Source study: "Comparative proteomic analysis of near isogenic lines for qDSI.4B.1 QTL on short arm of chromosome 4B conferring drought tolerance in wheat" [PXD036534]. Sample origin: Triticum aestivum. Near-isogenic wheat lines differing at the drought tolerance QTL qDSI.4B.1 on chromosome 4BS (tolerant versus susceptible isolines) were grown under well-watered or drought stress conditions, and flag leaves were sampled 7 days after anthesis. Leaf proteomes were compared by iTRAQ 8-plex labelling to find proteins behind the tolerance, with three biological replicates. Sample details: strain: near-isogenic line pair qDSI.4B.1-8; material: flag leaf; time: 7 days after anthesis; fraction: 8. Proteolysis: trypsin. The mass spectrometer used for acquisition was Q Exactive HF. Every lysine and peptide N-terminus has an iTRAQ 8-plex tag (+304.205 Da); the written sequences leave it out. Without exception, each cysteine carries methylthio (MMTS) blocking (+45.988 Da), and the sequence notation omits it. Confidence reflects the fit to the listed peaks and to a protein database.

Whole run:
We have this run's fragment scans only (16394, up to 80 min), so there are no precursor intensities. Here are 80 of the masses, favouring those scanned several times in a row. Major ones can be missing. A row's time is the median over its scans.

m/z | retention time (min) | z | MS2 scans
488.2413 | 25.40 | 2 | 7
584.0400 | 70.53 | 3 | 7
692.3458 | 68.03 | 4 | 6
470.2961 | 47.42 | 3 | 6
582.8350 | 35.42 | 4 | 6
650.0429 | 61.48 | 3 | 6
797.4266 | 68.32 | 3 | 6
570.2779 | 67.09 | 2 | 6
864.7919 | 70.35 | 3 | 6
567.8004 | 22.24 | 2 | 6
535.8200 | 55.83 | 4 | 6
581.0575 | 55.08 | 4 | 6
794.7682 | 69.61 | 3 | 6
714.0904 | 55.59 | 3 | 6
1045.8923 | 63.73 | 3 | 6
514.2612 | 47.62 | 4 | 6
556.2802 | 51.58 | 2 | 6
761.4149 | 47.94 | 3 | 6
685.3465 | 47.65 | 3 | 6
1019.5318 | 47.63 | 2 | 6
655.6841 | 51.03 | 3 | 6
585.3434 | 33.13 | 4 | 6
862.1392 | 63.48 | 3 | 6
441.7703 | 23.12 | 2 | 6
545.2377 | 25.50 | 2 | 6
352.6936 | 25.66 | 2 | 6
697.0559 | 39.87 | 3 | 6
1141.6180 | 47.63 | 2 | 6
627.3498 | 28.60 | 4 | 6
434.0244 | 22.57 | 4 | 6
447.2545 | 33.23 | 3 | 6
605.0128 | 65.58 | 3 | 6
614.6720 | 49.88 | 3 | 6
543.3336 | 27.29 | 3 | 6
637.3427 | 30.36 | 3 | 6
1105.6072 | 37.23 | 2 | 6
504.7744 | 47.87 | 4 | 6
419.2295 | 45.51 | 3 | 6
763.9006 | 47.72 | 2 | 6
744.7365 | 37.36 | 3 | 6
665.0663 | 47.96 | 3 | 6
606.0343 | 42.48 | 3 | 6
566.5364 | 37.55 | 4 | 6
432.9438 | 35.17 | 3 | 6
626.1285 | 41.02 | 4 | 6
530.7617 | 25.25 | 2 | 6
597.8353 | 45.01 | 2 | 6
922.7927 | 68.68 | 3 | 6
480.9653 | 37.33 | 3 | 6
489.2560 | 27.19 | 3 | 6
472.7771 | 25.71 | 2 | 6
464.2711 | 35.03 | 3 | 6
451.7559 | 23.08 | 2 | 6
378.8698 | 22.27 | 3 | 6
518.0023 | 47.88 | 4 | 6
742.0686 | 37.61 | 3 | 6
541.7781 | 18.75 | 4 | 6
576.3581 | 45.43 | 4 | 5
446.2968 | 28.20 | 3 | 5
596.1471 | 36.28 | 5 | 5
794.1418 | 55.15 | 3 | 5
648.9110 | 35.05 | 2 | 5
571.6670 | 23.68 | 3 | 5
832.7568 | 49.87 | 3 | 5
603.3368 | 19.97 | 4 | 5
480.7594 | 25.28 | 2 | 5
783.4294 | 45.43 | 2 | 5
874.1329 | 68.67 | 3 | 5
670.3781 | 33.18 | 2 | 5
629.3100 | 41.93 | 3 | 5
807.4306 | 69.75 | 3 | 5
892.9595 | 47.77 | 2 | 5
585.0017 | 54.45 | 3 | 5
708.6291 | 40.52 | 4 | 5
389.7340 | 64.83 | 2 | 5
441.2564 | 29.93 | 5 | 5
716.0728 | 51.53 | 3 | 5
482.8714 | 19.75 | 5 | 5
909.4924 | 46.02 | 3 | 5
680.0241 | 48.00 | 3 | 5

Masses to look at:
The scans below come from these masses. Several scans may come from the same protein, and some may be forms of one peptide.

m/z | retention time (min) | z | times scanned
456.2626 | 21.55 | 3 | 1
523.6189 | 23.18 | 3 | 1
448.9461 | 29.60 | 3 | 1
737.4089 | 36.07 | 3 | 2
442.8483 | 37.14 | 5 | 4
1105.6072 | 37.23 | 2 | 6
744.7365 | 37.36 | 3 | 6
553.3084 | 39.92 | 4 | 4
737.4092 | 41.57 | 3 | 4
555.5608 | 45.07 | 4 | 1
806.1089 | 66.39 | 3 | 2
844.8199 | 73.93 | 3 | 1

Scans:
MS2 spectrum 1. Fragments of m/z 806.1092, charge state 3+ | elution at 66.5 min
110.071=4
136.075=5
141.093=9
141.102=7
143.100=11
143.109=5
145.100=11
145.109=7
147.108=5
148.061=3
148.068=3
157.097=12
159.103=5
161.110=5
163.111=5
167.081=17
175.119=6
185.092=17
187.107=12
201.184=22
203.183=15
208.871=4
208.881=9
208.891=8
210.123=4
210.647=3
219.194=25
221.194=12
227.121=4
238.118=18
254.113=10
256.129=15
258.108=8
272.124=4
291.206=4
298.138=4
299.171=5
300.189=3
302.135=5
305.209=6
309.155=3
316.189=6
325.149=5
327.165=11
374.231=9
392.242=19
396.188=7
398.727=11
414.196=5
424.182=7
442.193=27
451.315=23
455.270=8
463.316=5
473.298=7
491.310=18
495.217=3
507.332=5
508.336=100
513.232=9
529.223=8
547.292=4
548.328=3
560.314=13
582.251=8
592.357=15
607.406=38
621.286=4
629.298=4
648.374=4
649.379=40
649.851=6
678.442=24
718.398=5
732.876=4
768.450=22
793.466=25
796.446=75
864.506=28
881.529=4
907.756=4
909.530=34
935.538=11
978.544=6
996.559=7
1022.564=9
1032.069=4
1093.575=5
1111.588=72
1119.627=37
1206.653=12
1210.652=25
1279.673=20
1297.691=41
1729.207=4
Peptide call: SVTGFLSDVSPSAADAVGK
Confidence: 99%
Ion assignments: 508.336 -> y(2), 796.446 -> b(5), 1111.588 -> b(8), 1297.691 -> b(10), 649.379 -> b(4), 607.406 -> y(3), 1119.627 -> y(9), 909.530 -> b(6), 864.506 -> y(6), 442.193 -> internal PSAAD, 1210.652 -> b(9), 793.466 -> y(5), 678.442 -> y(4), 451.315 -> y(1), 768.450 -> a(5), 1279.673 -> b(10)-H2O, 392.242 -> b(1), 238.118 -> internal PSA-H2O, 491.310 -> b(2), 167.081 -> internal SP-H2O, 185.092 -> internal SP, 256.129 -> internal PSA, 592.357 -> b(3), 560.314 -> y(9)^2, 157.097 -> internal VG, 187.107 -> internal VS, 1206.653 -> y(10), 327.165 -> internal PSAA, 935.538 -> y(7), 254.113 -> internal SPS-H2O, 1022.564 -> y(8), 258.108 -> internal AAD, 473.298 -> b(2)-H2O, 996.559 -> b(7), 305.209 -> tag ion, 978.544 -> b(7)-H2O, 302.135 -> internal SDV, 463.316 -> a(2), 1093.575 -> b(8)-H2O, 881.529 -> a(6), 272.124 -> internal SPS

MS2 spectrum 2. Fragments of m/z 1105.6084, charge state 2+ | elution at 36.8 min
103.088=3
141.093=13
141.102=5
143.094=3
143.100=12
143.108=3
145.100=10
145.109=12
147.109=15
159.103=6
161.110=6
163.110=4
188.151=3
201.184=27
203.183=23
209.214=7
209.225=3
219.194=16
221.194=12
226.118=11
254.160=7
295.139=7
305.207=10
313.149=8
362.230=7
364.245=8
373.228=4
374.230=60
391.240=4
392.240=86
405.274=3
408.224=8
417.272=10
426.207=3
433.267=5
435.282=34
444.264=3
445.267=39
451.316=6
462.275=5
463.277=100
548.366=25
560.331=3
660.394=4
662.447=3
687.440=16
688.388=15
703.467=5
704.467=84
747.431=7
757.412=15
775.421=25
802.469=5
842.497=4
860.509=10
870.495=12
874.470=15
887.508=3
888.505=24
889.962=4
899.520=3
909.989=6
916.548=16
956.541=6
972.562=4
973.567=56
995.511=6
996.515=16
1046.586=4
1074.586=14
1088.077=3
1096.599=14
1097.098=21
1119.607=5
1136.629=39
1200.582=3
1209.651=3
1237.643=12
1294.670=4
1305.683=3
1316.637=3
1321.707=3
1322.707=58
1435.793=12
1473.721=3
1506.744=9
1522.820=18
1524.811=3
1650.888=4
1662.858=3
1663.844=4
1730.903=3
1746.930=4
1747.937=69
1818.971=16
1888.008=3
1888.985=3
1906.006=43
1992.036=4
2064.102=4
Peptide call: SAPQSIWYGPDRPK
Confidence: 99%
Ion assignments: 463.277 -> b(2), 392.240 -> b(1), 704.467 -> y(3), 1747.937 -> y(12), 1322.707 -> y(8), 973.567 -> y(6), 1136.629 -> y(7), 445.267 -> b(2)-H2O, 435.282 -> a(2), 548.366 -> y(2), 775.421 -> b(5), 888.505 -> b(6), 1097.098 -> precursor-NH3^2, 1522.820 -> y(10), 687.440 -> y(3)-NH3, 916.548 -> y(5), 1818.971 -> y(13), 874.470 -> y(12)^2, 688.388 -> b(4), 757.412 -> b(5)-H2O, 1074.586 -> b(7), 1096.599 -> precursor-H2O^2, 1435.793 -> y(9), 1237.643 -> b(8), 870.495 -> b(6)-H2O, 226.118 -> internal PQ, 860.509 -> a(6), 1506.744 -> b(11), 364.245 -> a(1), 313.149 -> internal PQS, 295.139 -> internal PQS-H2O, 254.160 -> internal RP, 747.431 -> a(5), 956.541 -> y(6)-NH3, 909.989 -> y(13)^2, 451.316 -> y(1), 1119.607 -> y(7)-NH3, 802.469 -> y(4)-NH3, 1650.888 -> y(11), 1294.670 -> b(9), 1046.586 -> a(7), 660.394 -> a(4), 1730.903 -> y(12)-NH3, 426.207 -> internal GPDR, 1209.651 -> a(8), 560.331 -> b(3), 1305.683 -> y(8)-NH3, 1662.858 -> b(12), 899.520 -> y(5)-NH3

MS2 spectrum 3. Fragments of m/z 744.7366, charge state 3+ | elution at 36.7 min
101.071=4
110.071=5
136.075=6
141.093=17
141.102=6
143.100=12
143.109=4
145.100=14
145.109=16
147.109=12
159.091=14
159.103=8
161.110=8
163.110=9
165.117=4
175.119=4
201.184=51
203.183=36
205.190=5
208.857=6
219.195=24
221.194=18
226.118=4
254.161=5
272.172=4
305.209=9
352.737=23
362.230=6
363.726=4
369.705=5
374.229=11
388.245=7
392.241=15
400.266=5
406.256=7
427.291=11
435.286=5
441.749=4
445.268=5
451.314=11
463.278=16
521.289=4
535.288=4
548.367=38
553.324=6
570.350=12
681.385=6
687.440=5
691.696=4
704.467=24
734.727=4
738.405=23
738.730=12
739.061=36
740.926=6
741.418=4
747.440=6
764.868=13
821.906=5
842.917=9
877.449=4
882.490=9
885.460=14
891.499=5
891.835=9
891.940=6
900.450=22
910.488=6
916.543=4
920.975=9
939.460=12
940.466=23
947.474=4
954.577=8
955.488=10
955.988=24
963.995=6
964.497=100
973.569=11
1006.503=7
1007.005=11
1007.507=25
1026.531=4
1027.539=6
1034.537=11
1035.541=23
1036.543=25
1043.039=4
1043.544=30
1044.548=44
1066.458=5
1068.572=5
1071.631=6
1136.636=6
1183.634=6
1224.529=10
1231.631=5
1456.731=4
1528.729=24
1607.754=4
Peptide call: unidentified

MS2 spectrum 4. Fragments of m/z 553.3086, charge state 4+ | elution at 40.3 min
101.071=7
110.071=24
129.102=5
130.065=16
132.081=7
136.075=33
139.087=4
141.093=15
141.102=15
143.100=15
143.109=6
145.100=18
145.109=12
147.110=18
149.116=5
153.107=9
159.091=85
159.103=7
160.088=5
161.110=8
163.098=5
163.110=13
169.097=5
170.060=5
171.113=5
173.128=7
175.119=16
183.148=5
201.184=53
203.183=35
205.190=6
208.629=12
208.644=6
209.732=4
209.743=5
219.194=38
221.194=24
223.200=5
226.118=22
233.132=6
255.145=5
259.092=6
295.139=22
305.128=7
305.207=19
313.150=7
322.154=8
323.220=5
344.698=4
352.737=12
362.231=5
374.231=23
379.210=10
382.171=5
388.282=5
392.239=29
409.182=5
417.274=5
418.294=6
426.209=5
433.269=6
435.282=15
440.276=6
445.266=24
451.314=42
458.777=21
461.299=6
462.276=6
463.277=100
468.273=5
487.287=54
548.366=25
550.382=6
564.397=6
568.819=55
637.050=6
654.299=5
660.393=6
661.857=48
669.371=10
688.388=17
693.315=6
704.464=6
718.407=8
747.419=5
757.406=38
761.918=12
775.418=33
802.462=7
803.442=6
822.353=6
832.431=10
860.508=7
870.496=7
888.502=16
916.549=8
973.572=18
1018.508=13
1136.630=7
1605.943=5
The same neutral mass as scan 2, at another charge, but 3 min later. The peaks in common include that scan's b(5), b(6), y(1), y(2), y(3), y(5), y(6) and y(7).
Peptide call: SAPQSIWYGPDRPK
Confidence: 99%
Ion assignments: 463.277 -> b(2), 159.091 -> imm(W), 568.819 -> y(7)^2, 487.287 -> y(6)^2, 661.857 -> y(8)^2, 451.314 -> y(1), 757.406 -> b(5)-H2O, 136.075 -> imm(Y), 775.418 -> b(5), 392.239 -> b(1), 548.366 -> y(2), 445.266 -> b(2)-H2O, 226.118 -> internal PQ, 295.139 -> internal PQS-H2O, 458.777 -> y(5)^2, 973.572 -> y(6), 688.388 -> b(4), 888.502 -> b(6), 141.102 -> internal AP-CO, 435.282 -> a(2), 352.737 -> y(3)^2, 761.918 -> y(10)^2, 718.407 -> y(9)^2, 916.549 -> y(5), 313.150 -> internal PQS, 101.071 -> imm(Q), 1136.630 -> y(7), 870.496 -> b(6)-H2O, 860.508 -> a(6), 802.462 -> y(4)-NH3, 660.393 -> a(4), 704.464 -> y(3), 426.209 -> internal GPDR, 169.097 -> internal AP

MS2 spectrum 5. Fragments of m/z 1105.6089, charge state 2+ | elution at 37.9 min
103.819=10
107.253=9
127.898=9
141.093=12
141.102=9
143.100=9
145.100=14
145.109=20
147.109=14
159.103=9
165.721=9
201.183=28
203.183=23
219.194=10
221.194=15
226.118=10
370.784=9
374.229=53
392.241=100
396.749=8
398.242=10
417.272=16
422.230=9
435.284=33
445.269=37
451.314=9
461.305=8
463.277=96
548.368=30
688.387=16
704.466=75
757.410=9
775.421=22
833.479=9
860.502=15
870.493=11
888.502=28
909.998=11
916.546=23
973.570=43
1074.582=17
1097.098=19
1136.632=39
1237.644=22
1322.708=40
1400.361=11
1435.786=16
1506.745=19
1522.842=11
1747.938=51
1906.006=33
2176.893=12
Same precursor as scan 2. The peaks in common include scan 2's y(5), y(6), y(7), y(8), y(9), y(10), y(12) and y(13)^2.
Peptide call: SAPQSIWYGPDRPK
Confidence: 99%
Ion assignments: 392.241 -> b(1), 463.277 -> b(2), 704.466 -> y(3), 1747.938 -> y(12), 973.570 -> y(6), 1322.708 -> y(8), 1136.632 -> y(7), 445.269 -> b(2)-H2O, 435.284 -> a(2), 548.368 -> y(2), 888.502 -> b(6), 916.546 -> y(5), 775.421 -> b(5), 1237.644 -> b(8), 1097.098 -> precursor-NH3^2, 1506.745 -> b(11), 1074.582 -> b(7), 688.387 -> b(4), 1435.786 -> y(9), 870.493 -> b(6)-H2O, 1522.842 -> y(10), 909.998 -> y(13)^2, 226.118 -> internal PQ, 757.410 -> b(5)-H2O, 451.314 -> y(1)

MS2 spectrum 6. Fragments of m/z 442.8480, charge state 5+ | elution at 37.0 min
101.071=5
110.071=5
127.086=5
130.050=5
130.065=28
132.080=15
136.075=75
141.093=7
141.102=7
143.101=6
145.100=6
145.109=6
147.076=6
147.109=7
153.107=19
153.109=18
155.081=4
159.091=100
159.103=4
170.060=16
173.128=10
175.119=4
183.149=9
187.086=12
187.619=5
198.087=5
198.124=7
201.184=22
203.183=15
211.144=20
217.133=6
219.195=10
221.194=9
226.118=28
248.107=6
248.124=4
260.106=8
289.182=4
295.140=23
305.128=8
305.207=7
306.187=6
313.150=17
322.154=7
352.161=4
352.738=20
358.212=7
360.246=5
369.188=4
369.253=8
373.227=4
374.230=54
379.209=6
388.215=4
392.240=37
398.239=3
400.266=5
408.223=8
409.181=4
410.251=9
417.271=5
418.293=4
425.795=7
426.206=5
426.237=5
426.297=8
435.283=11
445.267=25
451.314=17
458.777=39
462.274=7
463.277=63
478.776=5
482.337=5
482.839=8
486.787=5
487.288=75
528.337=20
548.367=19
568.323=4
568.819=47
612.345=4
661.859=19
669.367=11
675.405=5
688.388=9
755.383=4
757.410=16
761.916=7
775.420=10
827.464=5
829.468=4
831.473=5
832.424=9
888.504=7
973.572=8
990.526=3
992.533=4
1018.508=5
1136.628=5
Same neutral mass as scan 5, at another charge. The peaks in common include scan 5's b(2), b(4), b(5), b(6), y(1), y(2), y(6) and y(7).
Peptide call: SAPQSIWYGPDRPK
Confidence: 99%
Ion assignments: 159.091 -> imm(W), 487.288 -> y(6)^2, 136.075 -> imm(Y), 463.277 -> b(2), 568.819 -> y(7)^2, 458.777 -> y(5)^2, 392.240 -> b(1), 226.118 -> internal PQ, 445.267 -> b(2)-H2O, 295.140 -> internal PQS-H2O, 352.738 -> y(3)^2, 548.367 -> y(2), 661.859 -> y(8)^2, 313.150 -> internal PQS, 451.314 -> y(1), 757.410 -> b(5)-H2O, 435.283 -> a(2), 775.420 -> b(5), 410.251 -> y(4)^2, 688.388 -> b(4), 973.572 -> y(6), 888.504 -> b(6), 761.916 -> y(10)^2, 198.124 -> internal PQ-CO, 306.187 -> y(5)^3, 426.206 -> internal GPDR, 1136.628 -> y(7), 127.086 -> internal GP-CO, 478.776 -> y(6)-NH3^2, 101.071 -> imm(Q), 369.188 -> internal PDR, 155.081 -> internal GP

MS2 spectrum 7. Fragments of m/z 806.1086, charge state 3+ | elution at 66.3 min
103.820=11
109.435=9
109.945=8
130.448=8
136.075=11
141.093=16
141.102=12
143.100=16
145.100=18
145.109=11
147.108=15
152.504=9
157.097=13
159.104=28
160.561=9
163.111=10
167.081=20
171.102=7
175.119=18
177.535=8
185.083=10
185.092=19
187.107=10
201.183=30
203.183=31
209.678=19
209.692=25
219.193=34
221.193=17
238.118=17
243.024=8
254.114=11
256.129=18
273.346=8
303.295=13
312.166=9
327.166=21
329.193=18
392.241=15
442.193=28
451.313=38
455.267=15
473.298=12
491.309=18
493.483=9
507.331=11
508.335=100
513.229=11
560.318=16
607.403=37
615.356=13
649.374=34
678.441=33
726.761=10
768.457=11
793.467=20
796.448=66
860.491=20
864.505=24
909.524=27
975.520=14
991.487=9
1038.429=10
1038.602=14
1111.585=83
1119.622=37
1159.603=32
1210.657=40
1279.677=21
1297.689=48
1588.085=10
Same precursor as scan 1 and at about the same time. The peaks in common include that scan's y(1), y(2), y(3), y(4), y(5), y(6), y(9) and y(9)^2.
Peptide call: SVTGFLSDVSPSAADAVGK
Confidence: 99%
Ion assignments: 508.335 -> y(2), 1111.585 -> b(8), 796.448 -> b(5), 1297.689 -> b(10), 1210.657 -> b(9), 451.313 -> y(1), 1119.622 -> y(9), 607.403 -> y(3), 649.374 -> b(4), 678.441 -> y(4), 442.193 -> internal PSAAD, 909.524 -> b(6), 864.505 -> y(6), 1279.677 -> b(10)-H2O, 327.166 -> internal PSAA, 793.467 -> y(5), 167.081 -> internal SP-H2O, 185.092 -> internal SP, 491.309 -> b(2), 256.129 -> internal PSA, 238.118 -> internal PSA-H2O, 560.318 -> y(9)^2, 392.241 -> b(1), 157.097 -> internal VG, 473.298 -> b(2)-H2O, 513.229 -> internal PSAADA, 187.107 -> internal VS

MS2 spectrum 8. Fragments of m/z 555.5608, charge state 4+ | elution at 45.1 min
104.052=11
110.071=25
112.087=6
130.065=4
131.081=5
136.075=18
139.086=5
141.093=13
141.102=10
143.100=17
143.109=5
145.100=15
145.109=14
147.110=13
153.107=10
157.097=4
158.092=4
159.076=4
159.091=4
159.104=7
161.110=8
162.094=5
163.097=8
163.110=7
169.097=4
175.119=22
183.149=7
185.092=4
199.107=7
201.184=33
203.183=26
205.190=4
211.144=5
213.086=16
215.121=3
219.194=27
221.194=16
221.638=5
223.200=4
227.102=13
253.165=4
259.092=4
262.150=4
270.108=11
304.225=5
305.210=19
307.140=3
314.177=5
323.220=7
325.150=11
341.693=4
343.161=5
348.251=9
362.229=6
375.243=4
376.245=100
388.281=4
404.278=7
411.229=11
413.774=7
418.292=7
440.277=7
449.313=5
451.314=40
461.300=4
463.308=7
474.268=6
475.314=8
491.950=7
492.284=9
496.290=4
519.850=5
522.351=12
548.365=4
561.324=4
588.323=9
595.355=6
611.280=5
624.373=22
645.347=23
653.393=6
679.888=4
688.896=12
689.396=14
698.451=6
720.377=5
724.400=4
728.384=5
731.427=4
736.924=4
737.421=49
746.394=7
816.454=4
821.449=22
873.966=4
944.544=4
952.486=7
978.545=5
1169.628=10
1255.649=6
Peptide call: APDGTPEIRPLDMAK
Confidence: 99%
Ion assignments: 376.245 -> b(1), 737.421 -> y(10)^2, 451.314 -> y(1), 645.347 -> b(4), 624.373 -> y(8)^2, 305.210 -> tag ion, 689.396 -> y(9)^2+i, 522.351 -> y(2), 688.896 -> y(9)^2, 104.052 -> imm(M), 270.108 -> internal PDG, 588.323 -> b(3), 492.284 -> y(10)^3+i, 348.251 -> a(1), 746.394 -> b(5), 491.950 -> y(10)^3, 653.393 -> y(3), 112.087 -> imm(R-NH3), 728.384 -> b(5)-H2O, 978.545 -> y(6), 816.454 -> y(12)^2, 873.966 -> y(13)^2, 679.888 -> y(9)-H2O^2, 253.165 -> y(2)-NH3^2

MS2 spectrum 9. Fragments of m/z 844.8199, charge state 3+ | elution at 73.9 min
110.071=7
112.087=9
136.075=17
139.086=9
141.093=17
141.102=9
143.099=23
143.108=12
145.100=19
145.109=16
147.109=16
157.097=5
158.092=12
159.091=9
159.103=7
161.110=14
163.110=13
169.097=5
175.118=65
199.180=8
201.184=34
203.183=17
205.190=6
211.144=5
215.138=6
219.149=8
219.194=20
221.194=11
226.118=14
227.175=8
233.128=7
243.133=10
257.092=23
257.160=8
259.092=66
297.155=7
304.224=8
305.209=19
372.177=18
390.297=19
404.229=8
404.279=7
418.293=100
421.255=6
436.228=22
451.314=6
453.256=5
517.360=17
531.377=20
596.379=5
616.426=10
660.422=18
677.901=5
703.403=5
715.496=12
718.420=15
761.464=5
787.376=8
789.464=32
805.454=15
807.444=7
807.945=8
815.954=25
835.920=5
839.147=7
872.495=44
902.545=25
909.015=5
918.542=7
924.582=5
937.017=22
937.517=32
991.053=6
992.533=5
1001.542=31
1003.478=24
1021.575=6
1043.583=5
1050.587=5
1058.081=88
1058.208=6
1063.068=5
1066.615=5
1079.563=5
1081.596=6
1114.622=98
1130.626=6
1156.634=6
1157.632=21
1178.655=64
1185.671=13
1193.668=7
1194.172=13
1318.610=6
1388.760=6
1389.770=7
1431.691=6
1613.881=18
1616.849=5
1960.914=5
Peptide call: IIEELPQARPYLSPSLFVR
Confidence: 99%
Ion assignments: 418.293 -> b(1), 1058.081 -> y(18)^2, 259.092 -> internal EE, 175.118 -> y(1), 1178.655 -> y(10), 872.495 -> y(15)^2, 789.464 -> b(4), 937.517 -> y(16)^2+i, 1001.542 -> y(17)^2, 902.545 -> b(5), 815.954 -> y(14)^2, 937.017 -> y(16)^2, 531.377 -> b(2), 305.209 -> tag ion, 390.297 -> a(1), 1613.881 -> y(14)-NH3, 372.177 -> internal IEE, 660.422 -> b(3), 136.075 -> imm(Y), 805.454 -> y(7), 718.420 -> y(6), 226.118 -> internal PQ, 158.092 -> y(1)-NH3, 243.133 -> internal IE, 112.087 -> imm(R-NH3), 807.945 -> y(14)-NH3^2+i, 257.160 -> y(2)-NH3, 404.229 -> y(3)-NH3, 1389.770 -> y(12)-NH3+i, 807.444 -> y(14)-NH3^2, 918.542 -> y(8), 839.147 -> precursor-NH3^3, 297.155 -> internal PQA, 421.255 -> y(3), 215.138 -> internal IE-CO, 1388.760 -> y(12)-NH3, 1081.596 -> y(9), 991.053 -> b(15)-H2O^2, 992.533 -> y(17)-H2O^2, 453.256 -> internal PQAR, 703.403 -> y(12)^2, 677.901 -> b(9)^2, 761.464 -> a(4), 211.144 -> internal LP

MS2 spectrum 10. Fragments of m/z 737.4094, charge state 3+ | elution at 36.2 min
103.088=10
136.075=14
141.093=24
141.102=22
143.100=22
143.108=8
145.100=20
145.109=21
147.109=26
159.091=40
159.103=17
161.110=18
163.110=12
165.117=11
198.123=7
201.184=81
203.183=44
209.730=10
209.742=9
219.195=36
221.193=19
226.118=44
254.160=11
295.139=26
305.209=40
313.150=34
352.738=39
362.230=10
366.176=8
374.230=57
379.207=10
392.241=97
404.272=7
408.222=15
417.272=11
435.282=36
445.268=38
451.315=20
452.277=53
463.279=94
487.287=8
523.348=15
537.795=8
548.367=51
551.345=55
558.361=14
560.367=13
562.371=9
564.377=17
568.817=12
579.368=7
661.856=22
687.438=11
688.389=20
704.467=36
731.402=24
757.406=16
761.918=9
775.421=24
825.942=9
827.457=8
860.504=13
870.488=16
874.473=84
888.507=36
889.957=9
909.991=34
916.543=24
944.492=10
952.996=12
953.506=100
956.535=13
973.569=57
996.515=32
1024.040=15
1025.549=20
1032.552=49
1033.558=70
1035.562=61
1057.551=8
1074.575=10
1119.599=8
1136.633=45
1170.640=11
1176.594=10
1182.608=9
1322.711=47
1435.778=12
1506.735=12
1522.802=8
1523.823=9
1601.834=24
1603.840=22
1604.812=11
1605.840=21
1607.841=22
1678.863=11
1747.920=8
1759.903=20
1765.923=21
Same neutral mass as scan 4, in a different charge state, but 4 min earlier. Shared peaks include that scan's y(3)^2, y(5), y(6), y(6)^2, y(7), y(7)^2, y(8)^2 and y(10)^2.
Peptide call: SAPQSIWYGPDRPK
Confidence: 99%
Ion assignments: 392.241 -> b(1), 463.279 -> b(2), 874.473 -> y(12)^2, 973.569 -> y(6), 548.367 -> y(2), 1322.711 -> y(8), 1136.633 -> y(7), 226.118 -> internal PQ, 159.091 -> imm(W), 305.209 -> tag ion, 352.738 -> y(3)^2, 445.268 -> b(2)-H2O, 435.282 -> a(2), 704.467 -> y(3), 888.507 -> b(6), 909.991 -> y(13)^2, 313.150 -> internal PQS, 295.139 -> internal PQS-H2O, 775.421 -> b(5), 731.402 -> precursor-H2O^3, 916.543 -> y(5), 661.856 -> y(8)^2, 1759.903 -> b(13), 688.389 -> b(4), 451.315 -> y(1), 870.488 -> b(6)-H2O, 757.406 -> b(5)-H2O, 136.075 -> imm(Y), 956.535 -> y(6)-NH3, 860.504 -> a(6), 1435.778 -> y(9), 568.817 -> y(7)^2, 1506.735 -> b(11), 254.160 -> internal RP, 687.438 -> y(3)-NH3, 1074.575 -> b(7), 761.918 -> y(10)^2, 825.942 -> y(11)^2, 1747.920 -> y(12), 487.287 -> y(6)^2, 1522.802 -> y(10), 1057.551 -> b(7)-NH3, 1119.599 -> y(7)-NH3, 198.123 -> internal PQ-CO

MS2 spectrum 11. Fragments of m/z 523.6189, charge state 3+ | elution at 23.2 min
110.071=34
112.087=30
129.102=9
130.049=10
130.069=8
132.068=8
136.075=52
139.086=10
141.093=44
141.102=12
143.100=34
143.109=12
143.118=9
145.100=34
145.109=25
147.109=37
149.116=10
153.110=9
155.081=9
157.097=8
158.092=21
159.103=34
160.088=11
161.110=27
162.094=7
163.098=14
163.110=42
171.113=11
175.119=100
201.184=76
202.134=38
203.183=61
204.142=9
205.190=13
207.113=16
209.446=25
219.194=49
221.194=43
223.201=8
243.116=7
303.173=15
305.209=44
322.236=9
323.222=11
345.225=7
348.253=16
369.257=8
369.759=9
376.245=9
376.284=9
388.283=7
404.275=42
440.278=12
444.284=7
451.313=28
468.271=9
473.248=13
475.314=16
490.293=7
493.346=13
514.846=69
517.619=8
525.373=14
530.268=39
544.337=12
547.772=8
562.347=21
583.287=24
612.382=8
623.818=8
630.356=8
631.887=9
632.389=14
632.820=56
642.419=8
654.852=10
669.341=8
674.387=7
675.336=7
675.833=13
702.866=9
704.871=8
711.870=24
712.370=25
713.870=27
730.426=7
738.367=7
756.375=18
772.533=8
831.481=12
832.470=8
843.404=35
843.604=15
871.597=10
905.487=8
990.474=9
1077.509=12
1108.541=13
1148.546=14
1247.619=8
Peptide call: VASFSSRGPNSR
Confidence: 90%
Ion assignments: 175.119 -> y(1), 404.275 -> b(1), 530.268 -> y(5), 843.404 -> y(8)-NH3, 112.087 -> imm(R-NH3), 583.287 -> y(11)^2, 158.092 -> y(1)-NH3, 562.347 -> b(3), 756.375 -> y(7)-NH3, 475.314 -> b(2), 1148.546 -> y(11)-NH3, 473.248 -> y(4), 544.337 -> b(3)-H2O, 1077.509 -> y(10)-NH3, 990.474 -> y(9)-NH3, 376.284 -> a(1), 547.772 -> y(10)^2, 517.619 -> precursor-H2O^3, 669.341 -> y(6)-NH3

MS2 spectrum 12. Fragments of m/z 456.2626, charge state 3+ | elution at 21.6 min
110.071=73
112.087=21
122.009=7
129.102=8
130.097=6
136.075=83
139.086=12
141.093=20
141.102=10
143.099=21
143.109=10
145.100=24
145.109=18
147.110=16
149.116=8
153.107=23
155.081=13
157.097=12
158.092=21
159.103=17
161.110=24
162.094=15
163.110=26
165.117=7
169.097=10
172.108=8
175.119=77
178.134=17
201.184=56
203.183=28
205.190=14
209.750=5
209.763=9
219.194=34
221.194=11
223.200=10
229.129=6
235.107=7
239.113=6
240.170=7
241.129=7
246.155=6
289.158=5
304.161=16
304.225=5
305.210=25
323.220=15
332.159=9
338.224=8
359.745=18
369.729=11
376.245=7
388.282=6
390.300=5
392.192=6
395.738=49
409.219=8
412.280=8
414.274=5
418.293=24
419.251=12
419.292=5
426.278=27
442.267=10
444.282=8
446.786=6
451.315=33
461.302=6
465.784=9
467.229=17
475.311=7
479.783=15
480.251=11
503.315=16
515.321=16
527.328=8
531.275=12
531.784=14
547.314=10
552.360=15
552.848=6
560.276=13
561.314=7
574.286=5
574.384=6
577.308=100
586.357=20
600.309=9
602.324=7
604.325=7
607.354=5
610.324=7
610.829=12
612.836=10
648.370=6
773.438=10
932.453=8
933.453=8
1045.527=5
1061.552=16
Peptide call: LTRDPAYAR
Confidence: 99%
Ion assignments: 577.308 -> y(5), 136.075 -> imm(Y), 175.119 -> y(1), 395.738 -> b(4)^2, 305.210 -> tag ion, 418.293 -> b(1), 112.087 -> imm(R-NH3), 158.092 -> y(1)-NH3, 479.783 -> b(6)^2, 560.276 -> y(5)-NH3, 480.251 -> y(4), 773.438 -> b(4)-NH3, 332.159 -> internal PAY, 338.224 -> b(3)^2, 933.453 -> y(8)-NH3+i, 932.453 -> y(8)-NH3, 409.219 -> y(3), 561.314 -> b(7)^2, 246.155 -> y(2), 392.192 -> y(3)-NH3, 229.129 -> y(2)-NH3, 390.300 -> a(1), 289.158 -> y(5)^2

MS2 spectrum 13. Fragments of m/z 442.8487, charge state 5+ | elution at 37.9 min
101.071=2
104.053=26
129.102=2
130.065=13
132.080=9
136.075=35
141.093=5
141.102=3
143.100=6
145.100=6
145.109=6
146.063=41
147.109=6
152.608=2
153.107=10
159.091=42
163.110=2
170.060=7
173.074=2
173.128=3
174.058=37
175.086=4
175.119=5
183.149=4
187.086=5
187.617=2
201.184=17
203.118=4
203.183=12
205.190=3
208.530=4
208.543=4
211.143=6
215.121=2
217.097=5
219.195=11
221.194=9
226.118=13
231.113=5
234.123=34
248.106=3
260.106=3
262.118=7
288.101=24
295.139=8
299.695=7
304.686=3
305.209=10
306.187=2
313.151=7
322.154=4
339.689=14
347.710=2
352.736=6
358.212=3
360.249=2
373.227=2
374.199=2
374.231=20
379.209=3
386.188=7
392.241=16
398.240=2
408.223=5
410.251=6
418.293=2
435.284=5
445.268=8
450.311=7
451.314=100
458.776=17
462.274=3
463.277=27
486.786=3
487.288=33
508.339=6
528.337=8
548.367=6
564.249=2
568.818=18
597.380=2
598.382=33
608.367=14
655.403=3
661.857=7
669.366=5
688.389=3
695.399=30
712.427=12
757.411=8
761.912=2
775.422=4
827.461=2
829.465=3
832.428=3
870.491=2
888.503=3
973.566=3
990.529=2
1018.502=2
The same neutral mass as scan 10, in a different charge state, but 2 min later. Recurring here: scan 10's y(1), y(2), y(3)^2, y(6), y(6)^2, y(7)^2, y(8)^2 and y(10)^2.
Peptide call: SAPQSIWYGPDRPK
Confidence: 99%
Ion assignments: 451.314 -> y(1), 159.091 -> imm(W), 136.075 -> imm(Y), 487.288 -> y(6)^2, 463.277 -> b(2), 568.818 -> y(7)^2, 458.776 -> y(5)^2, 392.241 -> b(1), 305.209 -> tag ion, 295.139 -> internal PQS-H2O, 445.268 -> b(2)-H2O, 757.411 -> b(5)-H2O, 313.151 -> internal PQS, 661.857 -> y(8)^2, 352.736 -> y(3)^2, 548.367 -> y(2), 410.251 -> y(4)^2, 435.284 -> a(2), 775.422 -> b(5), 688.389 -> b(4), 973.566 -> y(6), 888.503 -> b(6), 306.187 -> y(5)^3, 761.912 -> y(10)^2, 101.071 -> imm(Q), 870.491 -> b(6)-H2O

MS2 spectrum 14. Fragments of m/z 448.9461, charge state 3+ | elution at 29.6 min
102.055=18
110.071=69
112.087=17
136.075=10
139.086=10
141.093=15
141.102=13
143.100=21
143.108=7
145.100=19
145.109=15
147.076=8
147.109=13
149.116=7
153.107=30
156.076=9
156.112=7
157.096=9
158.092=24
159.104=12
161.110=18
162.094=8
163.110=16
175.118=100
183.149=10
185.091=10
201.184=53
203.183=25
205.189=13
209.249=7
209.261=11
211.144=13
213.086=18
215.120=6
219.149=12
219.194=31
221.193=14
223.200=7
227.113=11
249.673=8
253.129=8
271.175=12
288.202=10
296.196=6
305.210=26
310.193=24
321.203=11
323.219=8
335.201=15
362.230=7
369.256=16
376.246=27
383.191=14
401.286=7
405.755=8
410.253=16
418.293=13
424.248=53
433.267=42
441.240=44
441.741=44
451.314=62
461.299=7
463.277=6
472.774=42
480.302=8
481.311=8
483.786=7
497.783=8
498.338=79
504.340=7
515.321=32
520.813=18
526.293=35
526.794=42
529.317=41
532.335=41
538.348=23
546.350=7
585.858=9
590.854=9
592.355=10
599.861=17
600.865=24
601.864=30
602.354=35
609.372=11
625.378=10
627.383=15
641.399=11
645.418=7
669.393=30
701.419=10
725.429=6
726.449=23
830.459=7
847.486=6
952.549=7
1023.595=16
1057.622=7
Peptide call: ASRVEPLLR
Confidence: 99%
Ion assignments: 175.118 -> y(1), 498.338 -> y(4), 424.248 -> b(5)^2, 472.774 -> b(6)^2, 433.267 -> y(7)-NH3^2, 529.317 -> b(7)^2, 602.354 -> b(3)-NH3, 376.246 -> b(1), 305.210 -> tag ion, 158.092 -> y(1)-NH3, 310.193 -> b(3)^2, 726.449 -> y(6), 102.055 -> imm(E), 112.087 -> imm(R-NH3), 627.383 -> y(5), 271.175 -> y(2)-NH3, 609.372 -> y(5)-H2O, 701.419 -> b(4)-NH3, 288.202 -> y(2), 585.858 -> b(8)^2, 481.311 -> y(4)-NH3, 249.673 -> y(4)^2, 1057.622 -> b(7), 952.549 -> y(8)-NH3, 830.459 -> b(5)-NH3, 401.286 -> y(3), 463.277 -> b(2), 847.486 -> b(5)

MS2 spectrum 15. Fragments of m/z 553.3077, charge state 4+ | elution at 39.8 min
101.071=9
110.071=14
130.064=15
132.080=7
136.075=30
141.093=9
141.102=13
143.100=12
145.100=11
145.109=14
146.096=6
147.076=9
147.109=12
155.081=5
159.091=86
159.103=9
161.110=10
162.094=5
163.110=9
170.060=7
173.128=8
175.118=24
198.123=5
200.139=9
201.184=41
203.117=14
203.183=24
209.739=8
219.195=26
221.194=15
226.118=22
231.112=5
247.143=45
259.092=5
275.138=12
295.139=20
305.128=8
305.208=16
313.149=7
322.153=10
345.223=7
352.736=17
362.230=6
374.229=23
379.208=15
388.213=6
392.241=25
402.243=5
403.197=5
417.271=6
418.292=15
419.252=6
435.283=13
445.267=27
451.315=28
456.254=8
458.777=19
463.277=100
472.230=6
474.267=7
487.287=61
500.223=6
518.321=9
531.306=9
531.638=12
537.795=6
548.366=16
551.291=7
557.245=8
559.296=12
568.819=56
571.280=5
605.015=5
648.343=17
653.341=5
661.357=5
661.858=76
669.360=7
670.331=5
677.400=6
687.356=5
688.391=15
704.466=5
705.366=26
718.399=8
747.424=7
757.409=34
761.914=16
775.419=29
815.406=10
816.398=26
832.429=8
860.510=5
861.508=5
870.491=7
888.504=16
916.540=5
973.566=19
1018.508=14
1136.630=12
The same neutral mass as scan 2, in a different charge state, but 3 min later. The peaks in common include that scan's b(5), b(6), y(1), y(2), y(3), y(5), y(6) and y(7).
Peptide call: SAPQSIWYGPDRPK
Confidence: 99%
Ion assignments: 463.277 -> b(2), 159.091 -> imm(W), 661.858 -> y(8)^2, 487.287 -> y(6)^2, 568.819 -> y(7)^2, 757.409 -> b(5)-H2O, 136.075 -> imm(Y), 775.419 -> b(5), 451.315 -> y(1), 445.267 -> b(2)-H2O, 392.241 -> b(1), 226.118 -> internal PQ, 295.139 -> internal PQS-H2O, 458.777 -> y(5)^2, 973.566 -> y(6), 352.736 -> y(3)^2, 888.504 -> b(6), 548.366 -> y(2), 305.208 -> tag ion, 761.914 -> y(10)^2, 688.391 -> b(4), 435.283 -> a(2), 1136.630 -> y(7), 101.071 -> imm(Q), 718.399 -> y(9)^2, 870.491 -> b(6)-H2O, 313.149 -> internal PQS, 747.424 -> a(5), 704.466 -> y(3), 198.123 -> internal PQ-CO, 653.341 -> y(8)-NH3^2, 860.510 -> a(6), 916.540 -> y(5), 155.081 -> internal GP

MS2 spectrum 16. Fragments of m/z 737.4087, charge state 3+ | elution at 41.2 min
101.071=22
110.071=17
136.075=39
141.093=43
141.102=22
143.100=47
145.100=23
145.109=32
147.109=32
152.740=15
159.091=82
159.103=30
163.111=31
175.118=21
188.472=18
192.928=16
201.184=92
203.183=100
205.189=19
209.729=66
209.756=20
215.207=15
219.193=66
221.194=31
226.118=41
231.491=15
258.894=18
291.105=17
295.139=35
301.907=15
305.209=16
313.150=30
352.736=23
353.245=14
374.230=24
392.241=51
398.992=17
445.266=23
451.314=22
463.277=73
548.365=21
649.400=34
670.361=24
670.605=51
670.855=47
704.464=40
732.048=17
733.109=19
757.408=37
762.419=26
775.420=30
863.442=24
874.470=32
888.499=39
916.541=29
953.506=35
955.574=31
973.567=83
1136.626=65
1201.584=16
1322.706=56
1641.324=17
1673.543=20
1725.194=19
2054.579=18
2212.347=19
The same neutral mass as scan 6, at another charge, but 4 min later. The peaks in common include that scan's b(2), b(5), b(6), y(1), y(2), y(3)^2, y(6) and y(7).
Peptide call: SAPQSIWYGPDRPK
Confidence: 99%
Ion assignments: 973.567 -> y(6), 159.091 -> imm(W), 463.277 -> b(2), 1136.626 -> y(7), 1322.706 -> y(8), 392.241 -> b(1), 704.464 -> y(3), 136.075 -> imm(Y), 888.499 -> b(6), 757.408 -> b(5)-H2O, 295.139 -> internal PQS-H2O, 874.470 -> y(12)^2, 775.420 -> b(5), 313.150 -> internal PQS, 916.541 -> y(5), 445.266 -> b(2)-H2O, 352.736 -> y(3)^2, 101.071 -> imm(Q), 451.314 -> y(1), 548.365 -> y(2), 305.209 -> tag ion

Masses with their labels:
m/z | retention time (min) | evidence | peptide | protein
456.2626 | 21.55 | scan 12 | LTRDPAYAR | RNA helicase (A0A3B6LVM9)
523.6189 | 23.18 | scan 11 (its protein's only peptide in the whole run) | VASFSSRGPNSR | Subtilisin-like protease (A0A9R1LM86) (rests on one peptide)
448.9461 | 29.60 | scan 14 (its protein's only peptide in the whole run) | ASRVEPLLR | TauD/TfdA-like domain-containing protein (A0A9R1FH06) (rests on one peptide)
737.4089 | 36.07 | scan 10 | SAPQSIWYGPDRPK | Chlorophyll a-b binding protein, chloroplastic (W5F8Z5)
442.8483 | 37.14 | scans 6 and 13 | SAPQSIWYGPDRPK | Chlorophyll a-b binding protein, chloroplastic (W5F8Z5)
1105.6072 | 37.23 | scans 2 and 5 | SAPQSIWYGPDRPK | Chlorophyll a-b binding protein, chloroplastic (W5F8Z5)
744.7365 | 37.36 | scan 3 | no label | -
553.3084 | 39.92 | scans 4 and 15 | SAPQSIWYGPDRPK | Chlorophyll a-b binding protein, chloroplastic (W5F8Z5)
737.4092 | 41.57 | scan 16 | SAPQSIWYGPDRPK | Chlorophyll a-b binding protein, chloroplastic (W5F8Z5)
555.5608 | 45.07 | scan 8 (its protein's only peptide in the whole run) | APDGTPEIRPLDMAK | TaALAD1a (rests on one peptide)
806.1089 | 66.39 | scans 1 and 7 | SVTGFLSDVSPSAADAVGK | RNA helicase (A0A3B6LVM9)
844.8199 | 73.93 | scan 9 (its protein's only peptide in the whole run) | IIEELPQARPYLSPSLFVR | Red chlorophyll catabolite reductase (A0A9R1NF14) (rests on one peptide)

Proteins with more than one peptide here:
- Scans 1, 7 and 12: 2 peptides of RNA helicase (A0A3B6LVM9). These scans cover residues 546-554 and 561-579 of its 804 residues.